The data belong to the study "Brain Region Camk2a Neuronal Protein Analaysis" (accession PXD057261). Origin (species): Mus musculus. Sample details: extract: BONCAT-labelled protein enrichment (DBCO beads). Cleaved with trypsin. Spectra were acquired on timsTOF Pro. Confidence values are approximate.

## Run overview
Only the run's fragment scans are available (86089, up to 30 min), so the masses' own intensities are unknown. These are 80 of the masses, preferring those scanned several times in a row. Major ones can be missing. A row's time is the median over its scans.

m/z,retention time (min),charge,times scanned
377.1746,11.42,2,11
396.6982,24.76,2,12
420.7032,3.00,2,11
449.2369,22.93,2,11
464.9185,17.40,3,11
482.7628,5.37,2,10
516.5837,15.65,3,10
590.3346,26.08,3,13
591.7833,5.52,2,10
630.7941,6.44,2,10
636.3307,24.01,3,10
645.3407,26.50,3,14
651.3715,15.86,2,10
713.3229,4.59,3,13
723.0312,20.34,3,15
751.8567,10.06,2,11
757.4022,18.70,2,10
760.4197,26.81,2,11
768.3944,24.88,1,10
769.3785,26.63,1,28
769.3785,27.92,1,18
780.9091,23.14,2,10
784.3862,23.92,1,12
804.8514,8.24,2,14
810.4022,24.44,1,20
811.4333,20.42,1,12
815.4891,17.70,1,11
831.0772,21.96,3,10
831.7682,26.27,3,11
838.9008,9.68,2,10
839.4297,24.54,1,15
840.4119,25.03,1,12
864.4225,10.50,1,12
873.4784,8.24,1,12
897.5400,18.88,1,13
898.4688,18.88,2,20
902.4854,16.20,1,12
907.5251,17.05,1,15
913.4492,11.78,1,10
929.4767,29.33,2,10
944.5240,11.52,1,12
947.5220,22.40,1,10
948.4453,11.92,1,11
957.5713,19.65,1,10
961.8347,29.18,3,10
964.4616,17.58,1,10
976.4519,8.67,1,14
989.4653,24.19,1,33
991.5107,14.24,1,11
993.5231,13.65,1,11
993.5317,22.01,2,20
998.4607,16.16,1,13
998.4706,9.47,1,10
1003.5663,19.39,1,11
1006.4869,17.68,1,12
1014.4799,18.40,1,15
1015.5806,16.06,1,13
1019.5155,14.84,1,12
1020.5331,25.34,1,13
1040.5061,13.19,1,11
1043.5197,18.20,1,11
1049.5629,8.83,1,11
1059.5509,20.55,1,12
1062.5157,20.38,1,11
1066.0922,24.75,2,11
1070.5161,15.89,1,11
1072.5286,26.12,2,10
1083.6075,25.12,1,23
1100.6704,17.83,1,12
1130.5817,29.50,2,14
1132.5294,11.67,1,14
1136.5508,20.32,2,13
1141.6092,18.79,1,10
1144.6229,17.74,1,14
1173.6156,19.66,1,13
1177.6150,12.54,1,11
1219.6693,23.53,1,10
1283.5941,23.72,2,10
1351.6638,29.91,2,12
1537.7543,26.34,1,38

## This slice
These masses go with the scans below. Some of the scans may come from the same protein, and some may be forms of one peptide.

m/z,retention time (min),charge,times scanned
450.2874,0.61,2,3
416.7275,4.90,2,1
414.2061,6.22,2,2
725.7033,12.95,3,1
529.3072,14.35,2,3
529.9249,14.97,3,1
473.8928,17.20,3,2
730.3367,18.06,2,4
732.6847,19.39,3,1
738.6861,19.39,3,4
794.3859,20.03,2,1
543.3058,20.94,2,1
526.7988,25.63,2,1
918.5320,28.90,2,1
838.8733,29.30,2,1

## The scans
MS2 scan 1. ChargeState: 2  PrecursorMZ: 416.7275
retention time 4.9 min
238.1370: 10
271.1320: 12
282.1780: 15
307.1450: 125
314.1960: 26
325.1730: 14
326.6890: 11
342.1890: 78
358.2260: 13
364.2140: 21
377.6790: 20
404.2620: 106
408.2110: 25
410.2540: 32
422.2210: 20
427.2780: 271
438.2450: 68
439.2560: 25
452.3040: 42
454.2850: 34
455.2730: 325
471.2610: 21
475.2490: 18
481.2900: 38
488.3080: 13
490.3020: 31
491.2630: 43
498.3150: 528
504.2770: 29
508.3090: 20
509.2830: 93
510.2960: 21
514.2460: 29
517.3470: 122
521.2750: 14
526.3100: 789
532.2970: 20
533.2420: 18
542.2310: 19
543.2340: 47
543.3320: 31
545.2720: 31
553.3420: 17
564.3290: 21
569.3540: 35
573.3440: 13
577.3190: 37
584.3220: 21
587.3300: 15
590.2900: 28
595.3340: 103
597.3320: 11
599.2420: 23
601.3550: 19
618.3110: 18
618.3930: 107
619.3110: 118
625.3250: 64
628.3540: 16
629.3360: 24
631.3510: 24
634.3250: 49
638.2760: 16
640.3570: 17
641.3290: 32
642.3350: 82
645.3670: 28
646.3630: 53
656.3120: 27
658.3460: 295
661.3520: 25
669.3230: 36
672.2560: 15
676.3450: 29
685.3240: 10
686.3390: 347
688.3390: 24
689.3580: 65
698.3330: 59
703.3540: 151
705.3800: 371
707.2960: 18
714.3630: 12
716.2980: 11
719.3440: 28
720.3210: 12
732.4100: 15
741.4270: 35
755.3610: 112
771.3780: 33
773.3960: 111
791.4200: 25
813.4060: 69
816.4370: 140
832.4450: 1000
Peptide matches:
1. RGQLAC(+57.02)K, probability 99%
Assignments:
mz,ion
832.4450,precursor
526.3100,b(5)
498.3150,a(5)
686.3390,b(6)
455.2730,b(4)
658.3460,a(6)
427.2780,a(4)
307.1450,y(2)
509.2830,b(5)-17
342.1890,b(3)
438.2450,b(4)-17
491.2630,y(4)
676.3450,y(6)
314.1960,a(3)
408.2110,precursor-17^2+

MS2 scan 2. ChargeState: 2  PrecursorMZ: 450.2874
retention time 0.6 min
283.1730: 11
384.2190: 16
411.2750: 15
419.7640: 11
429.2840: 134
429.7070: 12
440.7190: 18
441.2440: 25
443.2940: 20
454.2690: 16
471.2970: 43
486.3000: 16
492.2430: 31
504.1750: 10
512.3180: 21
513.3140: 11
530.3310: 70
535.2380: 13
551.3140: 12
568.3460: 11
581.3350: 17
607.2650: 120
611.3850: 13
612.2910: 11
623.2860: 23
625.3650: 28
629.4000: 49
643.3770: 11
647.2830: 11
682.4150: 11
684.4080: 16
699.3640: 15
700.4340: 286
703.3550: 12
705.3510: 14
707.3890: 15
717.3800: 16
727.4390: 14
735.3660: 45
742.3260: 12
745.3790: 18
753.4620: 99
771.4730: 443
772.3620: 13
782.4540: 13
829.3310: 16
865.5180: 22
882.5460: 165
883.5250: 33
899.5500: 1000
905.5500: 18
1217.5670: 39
Peptide matches:
1. KAAVTPGKK, probability 99%
Assignments:
mz,ion
771.4730,y(8)
700.4340,y(7)
429.2840,y(4)
753.4620,b(8)
530.3310,y(5)
629.4000,y(6)
471.2970,b(5)
625.3650,b(7)
512.3180,y(5)-18
454.2690,b(5)-17
411.2750,y(4)-18
611.3850,y(6)-18
551.3140,b(6)-17
568.3460,b(6)

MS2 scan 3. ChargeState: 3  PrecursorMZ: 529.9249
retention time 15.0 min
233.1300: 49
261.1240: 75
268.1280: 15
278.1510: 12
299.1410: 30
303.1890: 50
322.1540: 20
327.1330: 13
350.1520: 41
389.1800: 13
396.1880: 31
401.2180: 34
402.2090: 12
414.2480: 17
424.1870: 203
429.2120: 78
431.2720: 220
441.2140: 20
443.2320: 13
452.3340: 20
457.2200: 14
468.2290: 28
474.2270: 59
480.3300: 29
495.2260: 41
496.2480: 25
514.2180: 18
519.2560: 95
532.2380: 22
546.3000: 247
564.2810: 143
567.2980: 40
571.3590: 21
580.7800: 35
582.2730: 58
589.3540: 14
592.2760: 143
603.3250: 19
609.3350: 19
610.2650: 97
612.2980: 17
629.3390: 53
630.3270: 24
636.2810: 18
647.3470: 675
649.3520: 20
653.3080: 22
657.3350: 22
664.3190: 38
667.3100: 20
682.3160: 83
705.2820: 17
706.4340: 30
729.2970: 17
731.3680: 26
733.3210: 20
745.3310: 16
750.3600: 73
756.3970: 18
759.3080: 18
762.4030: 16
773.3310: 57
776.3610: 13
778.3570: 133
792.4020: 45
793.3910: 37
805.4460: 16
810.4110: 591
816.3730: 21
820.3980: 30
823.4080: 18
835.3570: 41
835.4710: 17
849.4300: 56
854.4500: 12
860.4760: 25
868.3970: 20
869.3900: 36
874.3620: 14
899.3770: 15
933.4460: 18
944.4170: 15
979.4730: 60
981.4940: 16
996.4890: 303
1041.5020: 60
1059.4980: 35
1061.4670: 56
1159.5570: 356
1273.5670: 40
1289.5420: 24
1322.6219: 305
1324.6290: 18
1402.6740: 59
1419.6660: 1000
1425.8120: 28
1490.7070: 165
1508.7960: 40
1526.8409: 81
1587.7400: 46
Peptide matches:
1. PAPYYWYTDQRK, probability 99%
Assignments:
mz,ion
1419.6660,y(10)
647.3470,y(5)
810.4110,y(6)
1159.5570,y(8)
1322.6219,y(9)
996.4890,y(7)
546.3000,y(4)
431.2720,y(3)
424.1870,int PYY
1490.7070,y(11)
564.2810,a(5)
592.2760,b(5)
778.3570,b(6)
610.2650,int PYYW
429.2120,b(4)
261.1240,int PY
750.3600,a(6)
773.3310,int PYYWY
629.3390,y(5)-18
233.1300,int PY-28
792.4020,y(6)-18
495.2260,int APYY
350.1520,int YW
793.3910,y(6)-17
401.2180,a(4)
299.1410,int YY-28
630.3270,y(5)-17
322.1540,int YW-28
414.2480,y(3)-17
327.1330,int YY

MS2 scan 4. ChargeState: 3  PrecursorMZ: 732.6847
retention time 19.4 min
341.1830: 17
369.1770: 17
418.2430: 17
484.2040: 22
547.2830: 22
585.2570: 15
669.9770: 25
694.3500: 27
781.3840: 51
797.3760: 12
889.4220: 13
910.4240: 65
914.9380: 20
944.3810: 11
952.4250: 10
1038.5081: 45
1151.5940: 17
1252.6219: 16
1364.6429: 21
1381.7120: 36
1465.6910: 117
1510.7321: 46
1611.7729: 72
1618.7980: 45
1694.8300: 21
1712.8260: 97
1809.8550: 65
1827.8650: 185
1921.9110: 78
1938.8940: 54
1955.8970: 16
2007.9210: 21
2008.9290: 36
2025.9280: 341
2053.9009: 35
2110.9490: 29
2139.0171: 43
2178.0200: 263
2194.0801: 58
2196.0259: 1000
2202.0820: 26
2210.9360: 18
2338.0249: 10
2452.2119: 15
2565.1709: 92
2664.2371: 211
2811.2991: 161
Peptide matches:
1. GLSED(-18.01)TTEETLKESFEGSVR, probability 45%
2. GLSEDT(-18.01)TEETLKESFEGSVR, probability 15%
3. GLSE(-18.01)DTTEETLKESFEGSVR, probability 10%
4. GLS(-18.01)EDTTEETLKESFEGSVR, probability 10%
Assignments under the best match:
mz,ion
2196.0259,precursor
2025.9280,y(18)
1712.8260,y(15)
1611.7729,y(14)
910.4240,y(8)
1809.8550,y(16)
1938.8940,y(17)
781.3840,y(7)
1510.7321,y(13)
1038.5081,y(9)
2139.0171,y(19)
2008.9290,y(18)-17
1381.7120,y(12)
694.3500,y(6)
547.2830,y(5)
484.2040,b(5)
1364.6429,y(12)-17
1694.8300,y(15)-18
2007.9210,y(18)-18
1151.5940,y(10)
369.1770,b(4)-18
418.2430,y(4)
585.2570,b(6)
797.3760,y(14)-18^2+
944.3810,b(9)

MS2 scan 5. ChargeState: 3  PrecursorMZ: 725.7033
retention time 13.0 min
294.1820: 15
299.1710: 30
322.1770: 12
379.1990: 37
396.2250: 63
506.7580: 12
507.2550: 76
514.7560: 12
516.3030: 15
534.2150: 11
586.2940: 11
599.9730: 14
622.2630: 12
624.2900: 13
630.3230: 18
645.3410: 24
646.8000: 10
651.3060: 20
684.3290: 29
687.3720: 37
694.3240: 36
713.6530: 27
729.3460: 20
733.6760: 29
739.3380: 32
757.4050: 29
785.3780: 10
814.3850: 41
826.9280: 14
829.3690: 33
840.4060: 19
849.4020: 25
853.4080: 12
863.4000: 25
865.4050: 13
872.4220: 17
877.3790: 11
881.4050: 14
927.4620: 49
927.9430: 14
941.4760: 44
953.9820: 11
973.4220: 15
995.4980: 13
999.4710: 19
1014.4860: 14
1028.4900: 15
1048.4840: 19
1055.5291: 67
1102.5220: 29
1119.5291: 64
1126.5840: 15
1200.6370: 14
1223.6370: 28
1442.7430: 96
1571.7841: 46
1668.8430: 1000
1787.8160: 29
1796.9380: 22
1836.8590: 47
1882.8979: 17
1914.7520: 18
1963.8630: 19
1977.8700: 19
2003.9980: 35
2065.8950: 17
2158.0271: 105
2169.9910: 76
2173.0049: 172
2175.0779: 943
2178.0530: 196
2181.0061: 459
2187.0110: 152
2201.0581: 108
Peptide matches:
1. (-17.03)-QPIGQPEGPSSEGPGAKPFRR, probability 90%
Assignments:
mz,ion
1668.8430,y(16)
2175.0779,precursor
1442.7430,y(14)
507.2550,b(5)
396.2250,int PIGQ
927.4620,y(18)^2+
1571.7841,y(15)
379.1990,b(4)
299.1710,int IGQ
849.4020,b(18)^2+
840.4060,b(18)-18^2+
294.1820,a(3)
322.1770,b(3)
586.2940,b(6)-18

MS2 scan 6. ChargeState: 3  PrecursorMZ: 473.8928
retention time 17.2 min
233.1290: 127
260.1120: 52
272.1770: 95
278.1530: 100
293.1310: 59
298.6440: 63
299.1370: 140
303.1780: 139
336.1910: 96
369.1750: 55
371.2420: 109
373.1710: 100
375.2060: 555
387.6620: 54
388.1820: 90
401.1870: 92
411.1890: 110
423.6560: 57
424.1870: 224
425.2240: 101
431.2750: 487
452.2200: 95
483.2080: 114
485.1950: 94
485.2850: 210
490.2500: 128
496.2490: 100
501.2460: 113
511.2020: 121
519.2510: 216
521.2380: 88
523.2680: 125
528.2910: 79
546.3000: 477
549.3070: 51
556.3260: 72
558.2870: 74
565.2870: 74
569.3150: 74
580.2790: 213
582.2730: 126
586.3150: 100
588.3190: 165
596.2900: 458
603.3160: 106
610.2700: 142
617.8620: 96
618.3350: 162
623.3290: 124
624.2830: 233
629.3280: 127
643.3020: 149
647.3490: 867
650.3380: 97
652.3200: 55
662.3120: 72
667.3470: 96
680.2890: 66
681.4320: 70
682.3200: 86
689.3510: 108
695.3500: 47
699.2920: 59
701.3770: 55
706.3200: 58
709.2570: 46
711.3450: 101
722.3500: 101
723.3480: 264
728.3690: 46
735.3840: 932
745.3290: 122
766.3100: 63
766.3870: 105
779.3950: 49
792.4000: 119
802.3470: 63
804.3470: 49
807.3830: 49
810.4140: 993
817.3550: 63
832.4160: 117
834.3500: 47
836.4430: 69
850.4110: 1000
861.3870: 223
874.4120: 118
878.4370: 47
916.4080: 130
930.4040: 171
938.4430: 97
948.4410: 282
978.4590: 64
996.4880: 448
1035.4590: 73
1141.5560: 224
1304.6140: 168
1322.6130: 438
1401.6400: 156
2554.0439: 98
Relative to scan 3, this peptide measures about 168.10 Da lighter. Shared peaks include that scan's y(3), y(4), y(5), y(6), y(7) and y(9). Moved by the same mass: scan 3's b(5) to 424.1870 (b(3) here), b(6) to 610.2700 (b(4) here).
Peptide matches:
1. PYYWYTDQRK, probability 99%
Assignments:
mz,ion
810.4140,y(6)
647.3490,y(5)
431.2750,y(3)
546.3000,y(4)
996.4880,y(7)
1322.6130,y(9)
424.1870,b(3)
1141.5560,y(8)-18
580.2790,y(8)^2+
1304.6140,y(9)-18
610.2700,b(4)
233.1290,a(2)
629.3280,y(5)-18
582.2730,a(4)
792.4000,y(6)-18
501.2460,int TDQR
528.2910,y(4)-18

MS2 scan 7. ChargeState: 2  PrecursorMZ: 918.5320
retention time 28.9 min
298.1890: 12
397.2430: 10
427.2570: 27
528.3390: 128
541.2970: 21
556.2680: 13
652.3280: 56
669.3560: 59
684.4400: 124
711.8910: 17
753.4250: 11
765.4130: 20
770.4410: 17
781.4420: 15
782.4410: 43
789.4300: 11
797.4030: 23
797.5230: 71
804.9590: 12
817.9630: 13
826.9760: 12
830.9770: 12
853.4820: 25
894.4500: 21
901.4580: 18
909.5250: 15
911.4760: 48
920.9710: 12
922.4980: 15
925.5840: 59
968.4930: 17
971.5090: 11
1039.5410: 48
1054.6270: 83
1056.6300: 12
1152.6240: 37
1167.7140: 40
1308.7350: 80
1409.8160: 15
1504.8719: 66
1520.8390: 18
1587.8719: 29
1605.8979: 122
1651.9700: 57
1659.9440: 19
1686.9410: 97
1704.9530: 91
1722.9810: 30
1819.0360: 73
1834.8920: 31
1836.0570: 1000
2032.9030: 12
Peptide matches:
1. IALENQLEQLRPVTVL, probability 99%
Assignments:
mz,ion
1836.0570,precursor
528.3390,y(5)
684.4400,y(6)
1605.8979,b(14)
1686.9410,b(15)-18
1704.9530,b(15)
1054.6270,y(9)
1308.7350,b(11)
797.5230,y(7)
1504.8719,b(13)
669.3560,b(6)
925.5840,y(8)
652.3280,b(6)-17
911.4760,b(8)
1039.5410,b(9)
782.4410,b(7)
1167.7140,y(10)
1152.6240,b(10)
1722.9810,y(15)
1587.8719,b(14)-18
427.2570,b(4)
853.4820,y(15)-17^2+
541.2970,b(5)
894.4500,b(8)-17
765.4130,b(7)-17
1520.8390,y(13)-18
1409.8160,y(12)
909.5250,precursor-18^2+
817.9630,y(14)-17^2+
397.2430,int PVTV

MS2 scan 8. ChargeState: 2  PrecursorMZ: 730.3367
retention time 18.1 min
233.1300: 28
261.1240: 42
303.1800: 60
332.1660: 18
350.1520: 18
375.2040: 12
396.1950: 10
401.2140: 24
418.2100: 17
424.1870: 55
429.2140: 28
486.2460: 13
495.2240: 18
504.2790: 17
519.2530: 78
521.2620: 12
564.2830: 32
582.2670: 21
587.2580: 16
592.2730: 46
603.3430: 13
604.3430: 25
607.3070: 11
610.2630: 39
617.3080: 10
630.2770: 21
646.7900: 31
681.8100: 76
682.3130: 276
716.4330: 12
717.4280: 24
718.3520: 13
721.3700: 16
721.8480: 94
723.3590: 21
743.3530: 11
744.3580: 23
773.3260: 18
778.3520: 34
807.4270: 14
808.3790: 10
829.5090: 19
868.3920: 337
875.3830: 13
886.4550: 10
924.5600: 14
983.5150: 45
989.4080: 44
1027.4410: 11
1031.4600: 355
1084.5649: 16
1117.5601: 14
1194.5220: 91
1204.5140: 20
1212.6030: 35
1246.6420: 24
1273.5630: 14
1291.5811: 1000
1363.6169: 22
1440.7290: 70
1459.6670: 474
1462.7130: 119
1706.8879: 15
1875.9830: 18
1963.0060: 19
Against scan 3, the neutral mass is about 128.09 Da lighter. Shared peaks include that scan's b(4), b(5) and b(6). Shifted by that mass: scan 3's y(3) to 303.1800 (y(2) here), y(4) to 418.2100 (y(3) here), y(5) to 519.2530 (y(4) here), y(6) to 682.3130 (y(5) here), y(7) to 868.3920 (y(6) here).
Peptide matches:
1. PAPYYWYTDQR, probability 99%
Assignments:
mz,ion
1291.5811,y(9)
1459.6670,precursor
1031.4600,y(7)
868.3920,y(6)
682.3130,y(5)
1194.5220,y(8)
519.2530,y(4)
681.8100,y(10)^2+
303.1800,y(2)
424.1870,int PYY
592.2730,b(5)
261.1240,int PY
610.2630,int PYYW
778.3520,b(6)
564.2830,a(5)
233.1300,int PY-28
429.2140,b(4)
773.3260,int PYYWY
350.1520,int YW
495.2240,int APYY
418.2100,y(3)
1273.5630,y(9)-18

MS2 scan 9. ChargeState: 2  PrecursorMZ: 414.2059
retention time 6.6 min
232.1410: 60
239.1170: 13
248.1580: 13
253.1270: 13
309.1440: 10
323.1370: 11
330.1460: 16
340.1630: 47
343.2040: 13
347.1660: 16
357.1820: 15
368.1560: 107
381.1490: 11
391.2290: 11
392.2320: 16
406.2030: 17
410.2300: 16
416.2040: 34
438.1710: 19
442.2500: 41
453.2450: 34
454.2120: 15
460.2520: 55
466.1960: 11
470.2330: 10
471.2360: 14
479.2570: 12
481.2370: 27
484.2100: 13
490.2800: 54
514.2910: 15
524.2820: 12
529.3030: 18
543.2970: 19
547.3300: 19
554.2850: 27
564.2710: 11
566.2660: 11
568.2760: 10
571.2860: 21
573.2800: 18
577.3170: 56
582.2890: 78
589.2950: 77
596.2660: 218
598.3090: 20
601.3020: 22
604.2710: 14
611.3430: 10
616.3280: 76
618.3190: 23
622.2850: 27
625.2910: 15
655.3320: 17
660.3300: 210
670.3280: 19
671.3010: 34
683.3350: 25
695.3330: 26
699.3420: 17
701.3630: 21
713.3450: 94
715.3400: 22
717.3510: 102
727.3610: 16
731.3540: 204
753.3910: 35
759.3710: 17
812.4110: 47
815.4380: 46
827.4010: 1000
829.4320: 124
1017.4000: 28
Peptide matches: no confident match

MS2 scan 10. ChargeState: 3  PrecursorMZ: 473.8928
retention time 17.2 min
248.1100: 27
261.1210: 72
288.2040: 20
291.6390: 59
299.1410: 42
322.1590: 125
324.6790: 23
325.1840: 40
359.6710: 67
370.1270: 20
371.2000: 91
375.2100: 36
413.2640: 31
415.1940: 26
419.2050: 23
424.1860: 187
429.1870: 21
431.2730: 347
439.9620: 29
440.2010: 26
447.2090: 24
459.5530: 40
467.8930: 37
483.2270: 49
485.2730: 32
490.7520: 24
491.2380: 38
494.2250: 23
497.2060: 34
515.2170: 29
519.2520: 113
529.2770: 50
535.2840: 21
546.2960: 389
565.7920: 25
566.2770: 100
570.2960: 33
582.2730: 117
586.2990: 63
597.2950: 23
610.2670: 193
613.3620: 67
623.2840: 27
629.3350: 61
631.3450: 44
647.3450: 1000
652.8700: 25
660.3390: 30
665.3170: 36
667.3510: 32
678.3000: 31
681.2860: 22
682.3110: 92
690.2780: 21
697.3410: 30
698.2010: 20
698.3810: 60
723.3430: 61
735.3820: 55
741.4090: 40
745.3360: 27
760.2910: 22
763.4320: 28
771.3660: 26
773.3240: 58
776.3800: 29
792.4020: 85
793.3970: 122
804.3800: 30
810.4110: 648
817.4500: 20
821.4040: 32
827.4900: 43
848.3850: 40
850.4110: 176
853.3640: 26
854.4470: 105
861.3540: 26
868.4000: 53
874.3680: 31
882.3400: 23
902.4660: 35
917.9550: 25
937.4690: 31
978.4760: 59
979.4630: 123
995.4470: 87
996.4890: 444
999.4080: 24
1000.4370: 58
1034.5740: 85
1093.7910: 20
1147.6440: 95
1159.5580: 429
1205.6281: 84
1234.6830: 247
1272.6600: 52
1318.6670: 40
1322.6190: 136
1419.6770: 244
Same precursor as scan 6 and at about the same time. Recurring here: that scan's b(3), b(4), y(3), y(4), y(5), y(6), y(7) and y(9).
Peptide matches:
1. PYYWYTDQRK, probability 99%
Assignments:
mz,ion
647.3450,y(5)
810.4110,y(6)
996.4890,y(7)
1159.5580,y(8)
546.2960,y(4)
431.2730,y(3)
1419.6770,precursor
610.2670,b(4)
424.1860,b(3)
1322.6190,y(9)
979.4630,y(7)-17
793.3970,y(6)-17
582.2730,a(4)
792.4020,y(6)-18
261.1210,b(2)
629.3350,y(5)-18
978.4760,y(7)-18
773.3240,b(5)
529.2770,y(4)-17
467.8930,precursor-18^3+
874.3680,b(6)
413.2640,y(3)-18
745.3360,a(5)

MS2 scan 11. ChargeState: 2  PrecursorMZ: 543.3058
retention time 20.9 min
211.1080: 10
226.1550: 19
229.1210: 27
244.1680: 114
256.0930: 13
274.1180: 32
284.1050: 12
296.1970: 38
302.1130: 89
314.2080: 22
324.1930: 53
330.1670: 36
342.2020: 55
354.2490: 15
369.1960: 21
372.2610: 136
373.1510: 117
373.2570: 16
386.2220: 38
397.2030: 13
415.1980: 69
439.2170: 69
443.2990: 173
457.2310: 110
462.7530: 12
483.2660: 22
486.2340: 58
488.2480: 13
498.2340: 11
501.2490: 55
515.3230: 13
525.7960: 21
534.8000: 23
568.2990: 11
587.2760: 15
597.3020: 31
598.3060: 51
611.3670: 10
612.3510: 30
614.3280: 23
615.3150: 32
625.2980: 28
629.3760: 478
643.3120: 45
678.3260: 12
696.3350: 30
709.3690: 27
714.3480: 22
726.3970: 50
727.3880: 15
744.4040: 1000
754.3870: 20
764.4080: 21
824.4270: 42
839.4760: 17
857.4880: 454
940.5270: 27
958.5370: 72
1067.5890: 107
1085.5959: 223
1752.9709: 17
Peptide matches:
1. (+27.99)-VTLDWAKPK, probability 85%
Assignments:
mz,ion
744.4040,y(6)
629.3760,y(5)
857.4880,y(7)
1085.5959,precursor
443.2990,y(4)
372.2610,y(3)
373.1510,int DWA
244.1680,y(2)
457.2310,b(4)
302.1130,int DW
958.5370,y(8)
439.2170,b(4)-18
415.1980,int LDW
486.2340,int LDWA
342.2020,b(3)
501.2490,int DWAK
324.1930,b(3)-18
726.3970,y(6)-18
643.3120,b(5)
824.4270,b(7)-18
386.2220,int WAK
330.1670,int TLD
615.3150,a(5)
274.1180,int DW-28
696.3350,b(6)-18
612.3510,y(5)-17
625.2980,b(5)-18
940.5270,y(8)-18
229.1210,b(2)
314.2080,a(3)
714.3480,b(6)
226.1550,y(2)-18
839.4760,y(7)-18
354.2490,y(3)-18
727.3880,y(6)-17
211.1080,b(2)-18

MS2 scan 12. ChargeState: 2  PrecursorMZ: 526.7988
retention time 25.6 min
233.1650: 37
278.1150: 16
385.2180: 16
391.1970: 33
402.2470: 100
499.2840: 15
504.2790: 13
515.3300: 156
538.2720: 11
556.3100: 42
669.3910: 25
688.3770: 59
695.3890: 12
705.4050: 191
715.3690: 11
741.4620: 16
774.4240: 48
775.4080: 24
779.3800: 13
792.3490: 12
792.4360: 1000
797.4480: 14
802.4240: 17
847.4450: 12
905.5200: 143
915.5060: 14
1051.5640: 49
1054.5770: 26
Peptide matches:
1. FLSW(+3.99)ILNR, probability 90%
Assignments:
mz,ion
792.4360,y(6)
705.4050,y(5)
515.3300,y(4)
905.5200,y(7)
402.2470,y(3)
688.3770,y(5)-17
774.4240,y(6)-18
233.1650,a(2)
391.1970,int LSW(+3.99)
775.4080,y(6)-17
385.2180,y(3)-17
278.1150,int SW(+3.99)
504.2790,int LSW(+3.99)I
538.2720,b(4)

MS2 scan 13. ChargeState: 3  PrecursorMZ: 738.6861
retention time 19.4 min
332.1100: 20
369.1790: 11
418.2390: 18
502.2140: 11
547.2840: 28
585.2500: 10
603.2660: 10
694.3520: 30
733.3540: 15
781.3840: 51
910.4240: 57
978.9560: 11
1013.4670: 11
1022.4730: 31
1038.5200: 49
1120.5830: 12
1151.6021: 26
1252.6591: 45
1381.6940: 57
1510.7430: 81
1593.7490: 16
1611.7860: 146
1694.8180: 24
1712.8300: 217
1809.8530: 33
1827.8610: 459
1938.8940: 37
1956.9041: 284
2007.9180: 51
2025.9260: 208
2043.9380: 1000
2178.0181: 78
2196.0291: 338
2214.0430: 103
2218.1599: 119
Peptide matches:
1. GLSEDTTEETLKESFEGSVR, probability 99%
Assignments:
mz,ion
2043.9380,y(18)
1827.8610,y(16)
1956.9041,y(17)
1712.8300,y(15)
2025.9260,y(18)-18
1611.7860,y(14)
2214.0430,precursor
1510.7430,y(13)
910.4240,y(8)
1381.6940,y(12)
781.3840,y(7)
1038.5200,y(9)
1252.6591,y(11)
1938.8940,y(17)-18
1809.8530,y(16)-18
1022.4730,y(18)^2+
694.3520,y(6)
547.2840,y(5)
1151.6021,y(10)
1694.8180,y(15)-18
332.1100,int SED
418.2390,y(4)
502.2140,b(5)
1013.4670,y(18)-18^2+
369.1790,b(4)-18
978.9560,y(17)^2+
585.2500,b(6)-18
603.2660,b(6)

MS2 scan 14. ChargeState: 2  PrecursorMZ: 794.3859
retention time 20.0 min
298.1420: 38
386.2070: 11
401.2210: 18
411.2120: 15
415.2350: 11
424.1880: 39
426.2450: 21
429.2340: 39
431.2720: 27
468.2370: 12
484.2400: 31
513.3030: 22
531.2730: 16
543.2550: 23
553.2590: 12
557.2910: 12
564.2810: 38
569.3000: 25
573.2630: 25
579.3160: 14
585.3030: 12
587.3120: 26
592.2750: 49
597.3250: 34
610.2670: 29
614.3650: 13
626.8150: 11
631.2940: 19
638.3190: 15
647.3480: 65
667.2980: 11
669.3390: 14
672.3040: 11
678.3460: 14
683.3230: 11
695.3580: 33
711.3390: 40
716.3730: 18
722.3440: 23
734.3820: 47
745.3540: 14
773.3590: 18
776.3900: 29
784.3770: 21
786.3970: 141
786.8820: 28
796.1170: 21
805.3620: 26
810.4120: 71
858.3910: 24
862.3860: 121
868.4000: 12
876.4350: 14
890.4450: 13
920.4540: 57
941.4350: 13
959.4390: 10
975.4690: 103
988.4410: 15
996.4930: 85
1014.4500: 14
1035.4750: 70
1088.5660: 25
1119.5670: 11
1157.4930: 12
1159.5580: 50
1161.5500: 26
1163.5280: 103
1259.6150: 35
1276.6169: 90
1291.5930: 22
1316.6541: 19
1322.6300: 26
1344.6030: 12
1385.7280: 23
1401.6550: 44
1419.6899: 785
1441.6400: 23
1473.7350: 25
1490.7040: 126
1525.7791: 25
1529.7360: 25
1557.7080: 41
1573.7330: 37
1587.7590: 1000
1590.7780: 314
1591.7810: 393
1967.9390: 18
The same neutral mass as scan 3, at another charge, but 5 min later. The peaks in common include scan 3's y(3), y(5), y(6), y(7), y(8), y(9), y(10) and y(11).
Peptide matches:
1. PAPYYWYTDQRK, probability 99%
Assignments:
mz,ion
1587.7590,precursor
1419.6899,y(10)
1490.7040,y(11)
996.4930,y(7)
810.4120,y(6)
647.3480,y(5)
1159.5580,y(8)
592.2750,b(5)
1401.6550,y(10)-18
424.1880,int PYY
564.2810,a(5)
610.2670,int PYYW
431.2720,y(3)
1322.6300,y(9)
1441.6400,b(11)
941.4350,b(7)
1157.4930,b(9)

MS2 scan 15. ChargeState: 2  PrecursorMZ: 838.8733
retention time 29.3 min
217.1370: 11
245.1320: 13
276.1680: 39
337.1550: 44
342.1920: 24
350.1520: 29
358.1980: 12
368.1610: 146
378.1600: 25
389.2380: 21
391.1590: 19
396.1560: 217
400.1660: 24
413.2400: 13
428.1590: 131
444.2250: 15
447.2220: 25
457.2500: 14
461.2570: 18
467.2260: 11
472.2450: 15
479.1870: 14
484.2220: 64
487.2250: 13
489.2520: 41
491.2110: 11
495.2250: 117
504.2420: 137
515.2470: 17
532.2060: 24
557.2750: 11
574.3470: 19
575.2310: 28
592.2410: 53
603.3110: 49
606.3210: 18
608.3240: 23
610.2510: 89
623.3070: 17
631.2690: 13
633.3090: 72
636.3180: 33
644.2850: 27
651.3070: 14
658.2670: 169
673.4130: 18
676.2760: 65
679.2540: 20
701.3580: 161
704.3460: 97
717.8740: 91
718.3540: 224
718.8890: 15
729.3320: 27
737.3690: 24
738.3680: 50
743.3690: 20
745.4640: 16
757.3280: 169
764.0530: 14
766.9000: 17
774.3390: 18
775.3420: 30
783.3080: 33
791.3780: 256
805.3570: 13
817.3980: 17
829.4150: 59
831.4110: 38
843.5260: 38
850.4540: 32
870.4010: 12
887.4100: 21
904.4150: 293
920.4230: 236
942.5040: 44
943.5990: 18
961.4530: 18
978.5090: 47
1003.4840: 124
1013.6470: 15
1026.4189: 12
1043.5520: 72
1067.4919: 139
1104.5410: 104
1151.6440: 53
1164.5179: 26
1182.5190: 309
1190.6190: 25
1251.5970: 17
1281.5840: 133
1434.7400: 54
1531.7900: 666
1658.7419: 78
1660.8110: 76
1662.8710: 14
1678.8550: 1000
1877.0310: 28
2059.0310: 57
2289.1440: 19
Peptide matches:
1. (+27.99)-FGYVDFESAEDLEK, probability 85%
Assignments:
mz,ion
1182.5190,y(10)
791.3780,y(7)
920.4230,y(8)
396.1560,b(3)
368.1610,a(3)
1067.4919,y(9)
1281.5840,y(11)
495.2250,b(4)
704.3460,y(6)
610.2510,b(5)
633.3090,y(5)
592.2410,b(5)-18
1164.5179,y(10)-18
389.2380,y(3)
1026.4189,b(9)-18
491.2110,int VDFE
467.2260,a(4)

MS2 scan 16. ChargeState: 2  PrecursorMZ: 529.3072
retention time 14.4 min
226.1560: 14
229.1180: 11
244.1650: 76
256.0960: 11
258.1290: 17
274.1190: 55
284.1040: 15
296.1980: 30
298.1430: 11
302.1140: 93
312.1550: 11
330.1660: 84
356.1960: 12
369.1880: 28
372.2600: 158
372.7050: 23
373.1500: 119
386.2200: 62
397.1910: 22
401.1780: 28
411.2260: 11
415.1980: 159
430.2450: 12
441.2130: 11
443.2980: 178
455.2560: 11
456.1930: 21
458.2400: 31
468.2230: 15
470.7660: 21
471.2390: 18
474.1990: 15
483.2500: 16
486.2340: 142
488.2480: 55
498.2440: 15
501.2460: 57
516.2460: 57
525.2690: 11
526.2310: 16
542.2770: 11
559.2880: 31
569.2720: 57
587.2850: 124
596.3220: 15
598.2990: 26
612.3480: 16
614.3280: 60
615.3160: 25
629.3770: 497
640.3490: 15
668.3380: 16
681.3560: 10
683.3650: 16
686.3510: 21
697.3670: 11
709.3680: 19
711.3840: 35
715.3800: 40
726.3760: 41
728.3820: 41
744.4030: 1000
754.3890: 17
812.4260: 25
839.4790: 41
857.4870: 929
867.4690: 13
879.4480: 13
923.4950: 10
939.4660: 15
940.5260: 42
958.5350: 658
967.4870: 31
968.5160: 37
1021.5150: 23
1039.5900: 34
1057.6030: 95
Against scan 11, the neutral mass is about 28.00 Da lighter. Recurring here: that scan's y(2), y(3), y(4), y(5), y(6), y(7) and y(8). Moved by the same mass: that scan's b(5) to 615.3160, b(6) to 686.3510.
Peptide matches:
1. VTLDWAKPK, probability 99%
Assignments:
mz,ion
744.4030,y(6)
857.4870,y(7)
958.5350,y(8)
629.3770,y(5)
443.2980,y(4)
415.1980,int LDW
372.2600,y(3)
486.2340,int LDWA
373.1500,int DWA
1057.6030,precursor
302.1140,int DW
330.1660,int TLD
244.1650,y(2)
386.2200,int WAK
501.2460,int DWAK
516.2460,int TLDW
274.1190,int DW-28
940.5260,y(8)-18
839.4790,y(7)-18
296.1980,b(3)-18
615.3160,b(5)
372.7050,y(6)^2+
470.7660,y(8)-18^2+
686.3510,b(6)
668.3380,b(6)-18
612.3480,y(5)-17
226.1560,y(2)-18
312.1550,int TLD-18
411.2260,b(4)-18
229.1180,int LD

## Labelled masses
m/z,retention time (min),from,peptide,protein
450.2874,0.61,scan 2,KAAVTPGKK,Ncl
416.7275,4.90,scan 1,RGQLAC(+57.02)K,Sbf1
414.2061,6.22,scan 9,not assigned,-
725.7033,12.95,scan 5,(-17.03)-QPIGQPEGPSSEGPGAKPFRR,Reps2
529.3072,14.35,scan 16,VTLDWAKPK,Ncl
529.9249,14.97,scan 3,PAPYYWYTDQRK,Nars1
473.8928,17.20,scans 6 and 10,PYYWYTDQRK,Nars1
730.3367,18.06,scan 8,PAPYYWYTDQR,Nars1
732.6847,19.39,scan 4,GLSED(-18.01)TTEETLKESFEGSVR (site uncertain),Ncl
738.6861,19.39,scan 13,GLSEDTTEETLKESFEGSVR,Ncl
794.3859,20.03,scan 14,PAPYYWYTDQRK,Nars1
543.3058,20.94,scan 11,(+27.99)-VTLDWAKPK,Ncl
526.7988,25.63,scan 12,FLSW(+3.99)ILNR,Nars1
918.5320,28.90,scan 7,IALENQLEQLRPVTVL,Reps2
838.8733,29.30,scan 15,(+27.99)-FGYVDFESAEDLEK,Ncl

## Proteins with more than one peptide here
- Scans 2, 4, 11, 13, 15 and 16: 4 peptides of Nucleolin (Ncl, P09405). These scans cover residues 80-88, 351-364, 575-594 and 637-645 of its 707 residues.
- Scans 3, 6, 8, 10, 12 and 14: 4 peptides of Asparagine--tRNA ligase, cytoplasmic (Nars1, Q8BP47). These scans cover residues 507-518 and 534-541 of its 559 residues.
- Scans 5 and 7: 2 peptides of RalBP1-associated Eps domain-containing protein 2 (Reps2, Q80XA6). These scans cover residues 216-236 and 632-647 of its 647 residues.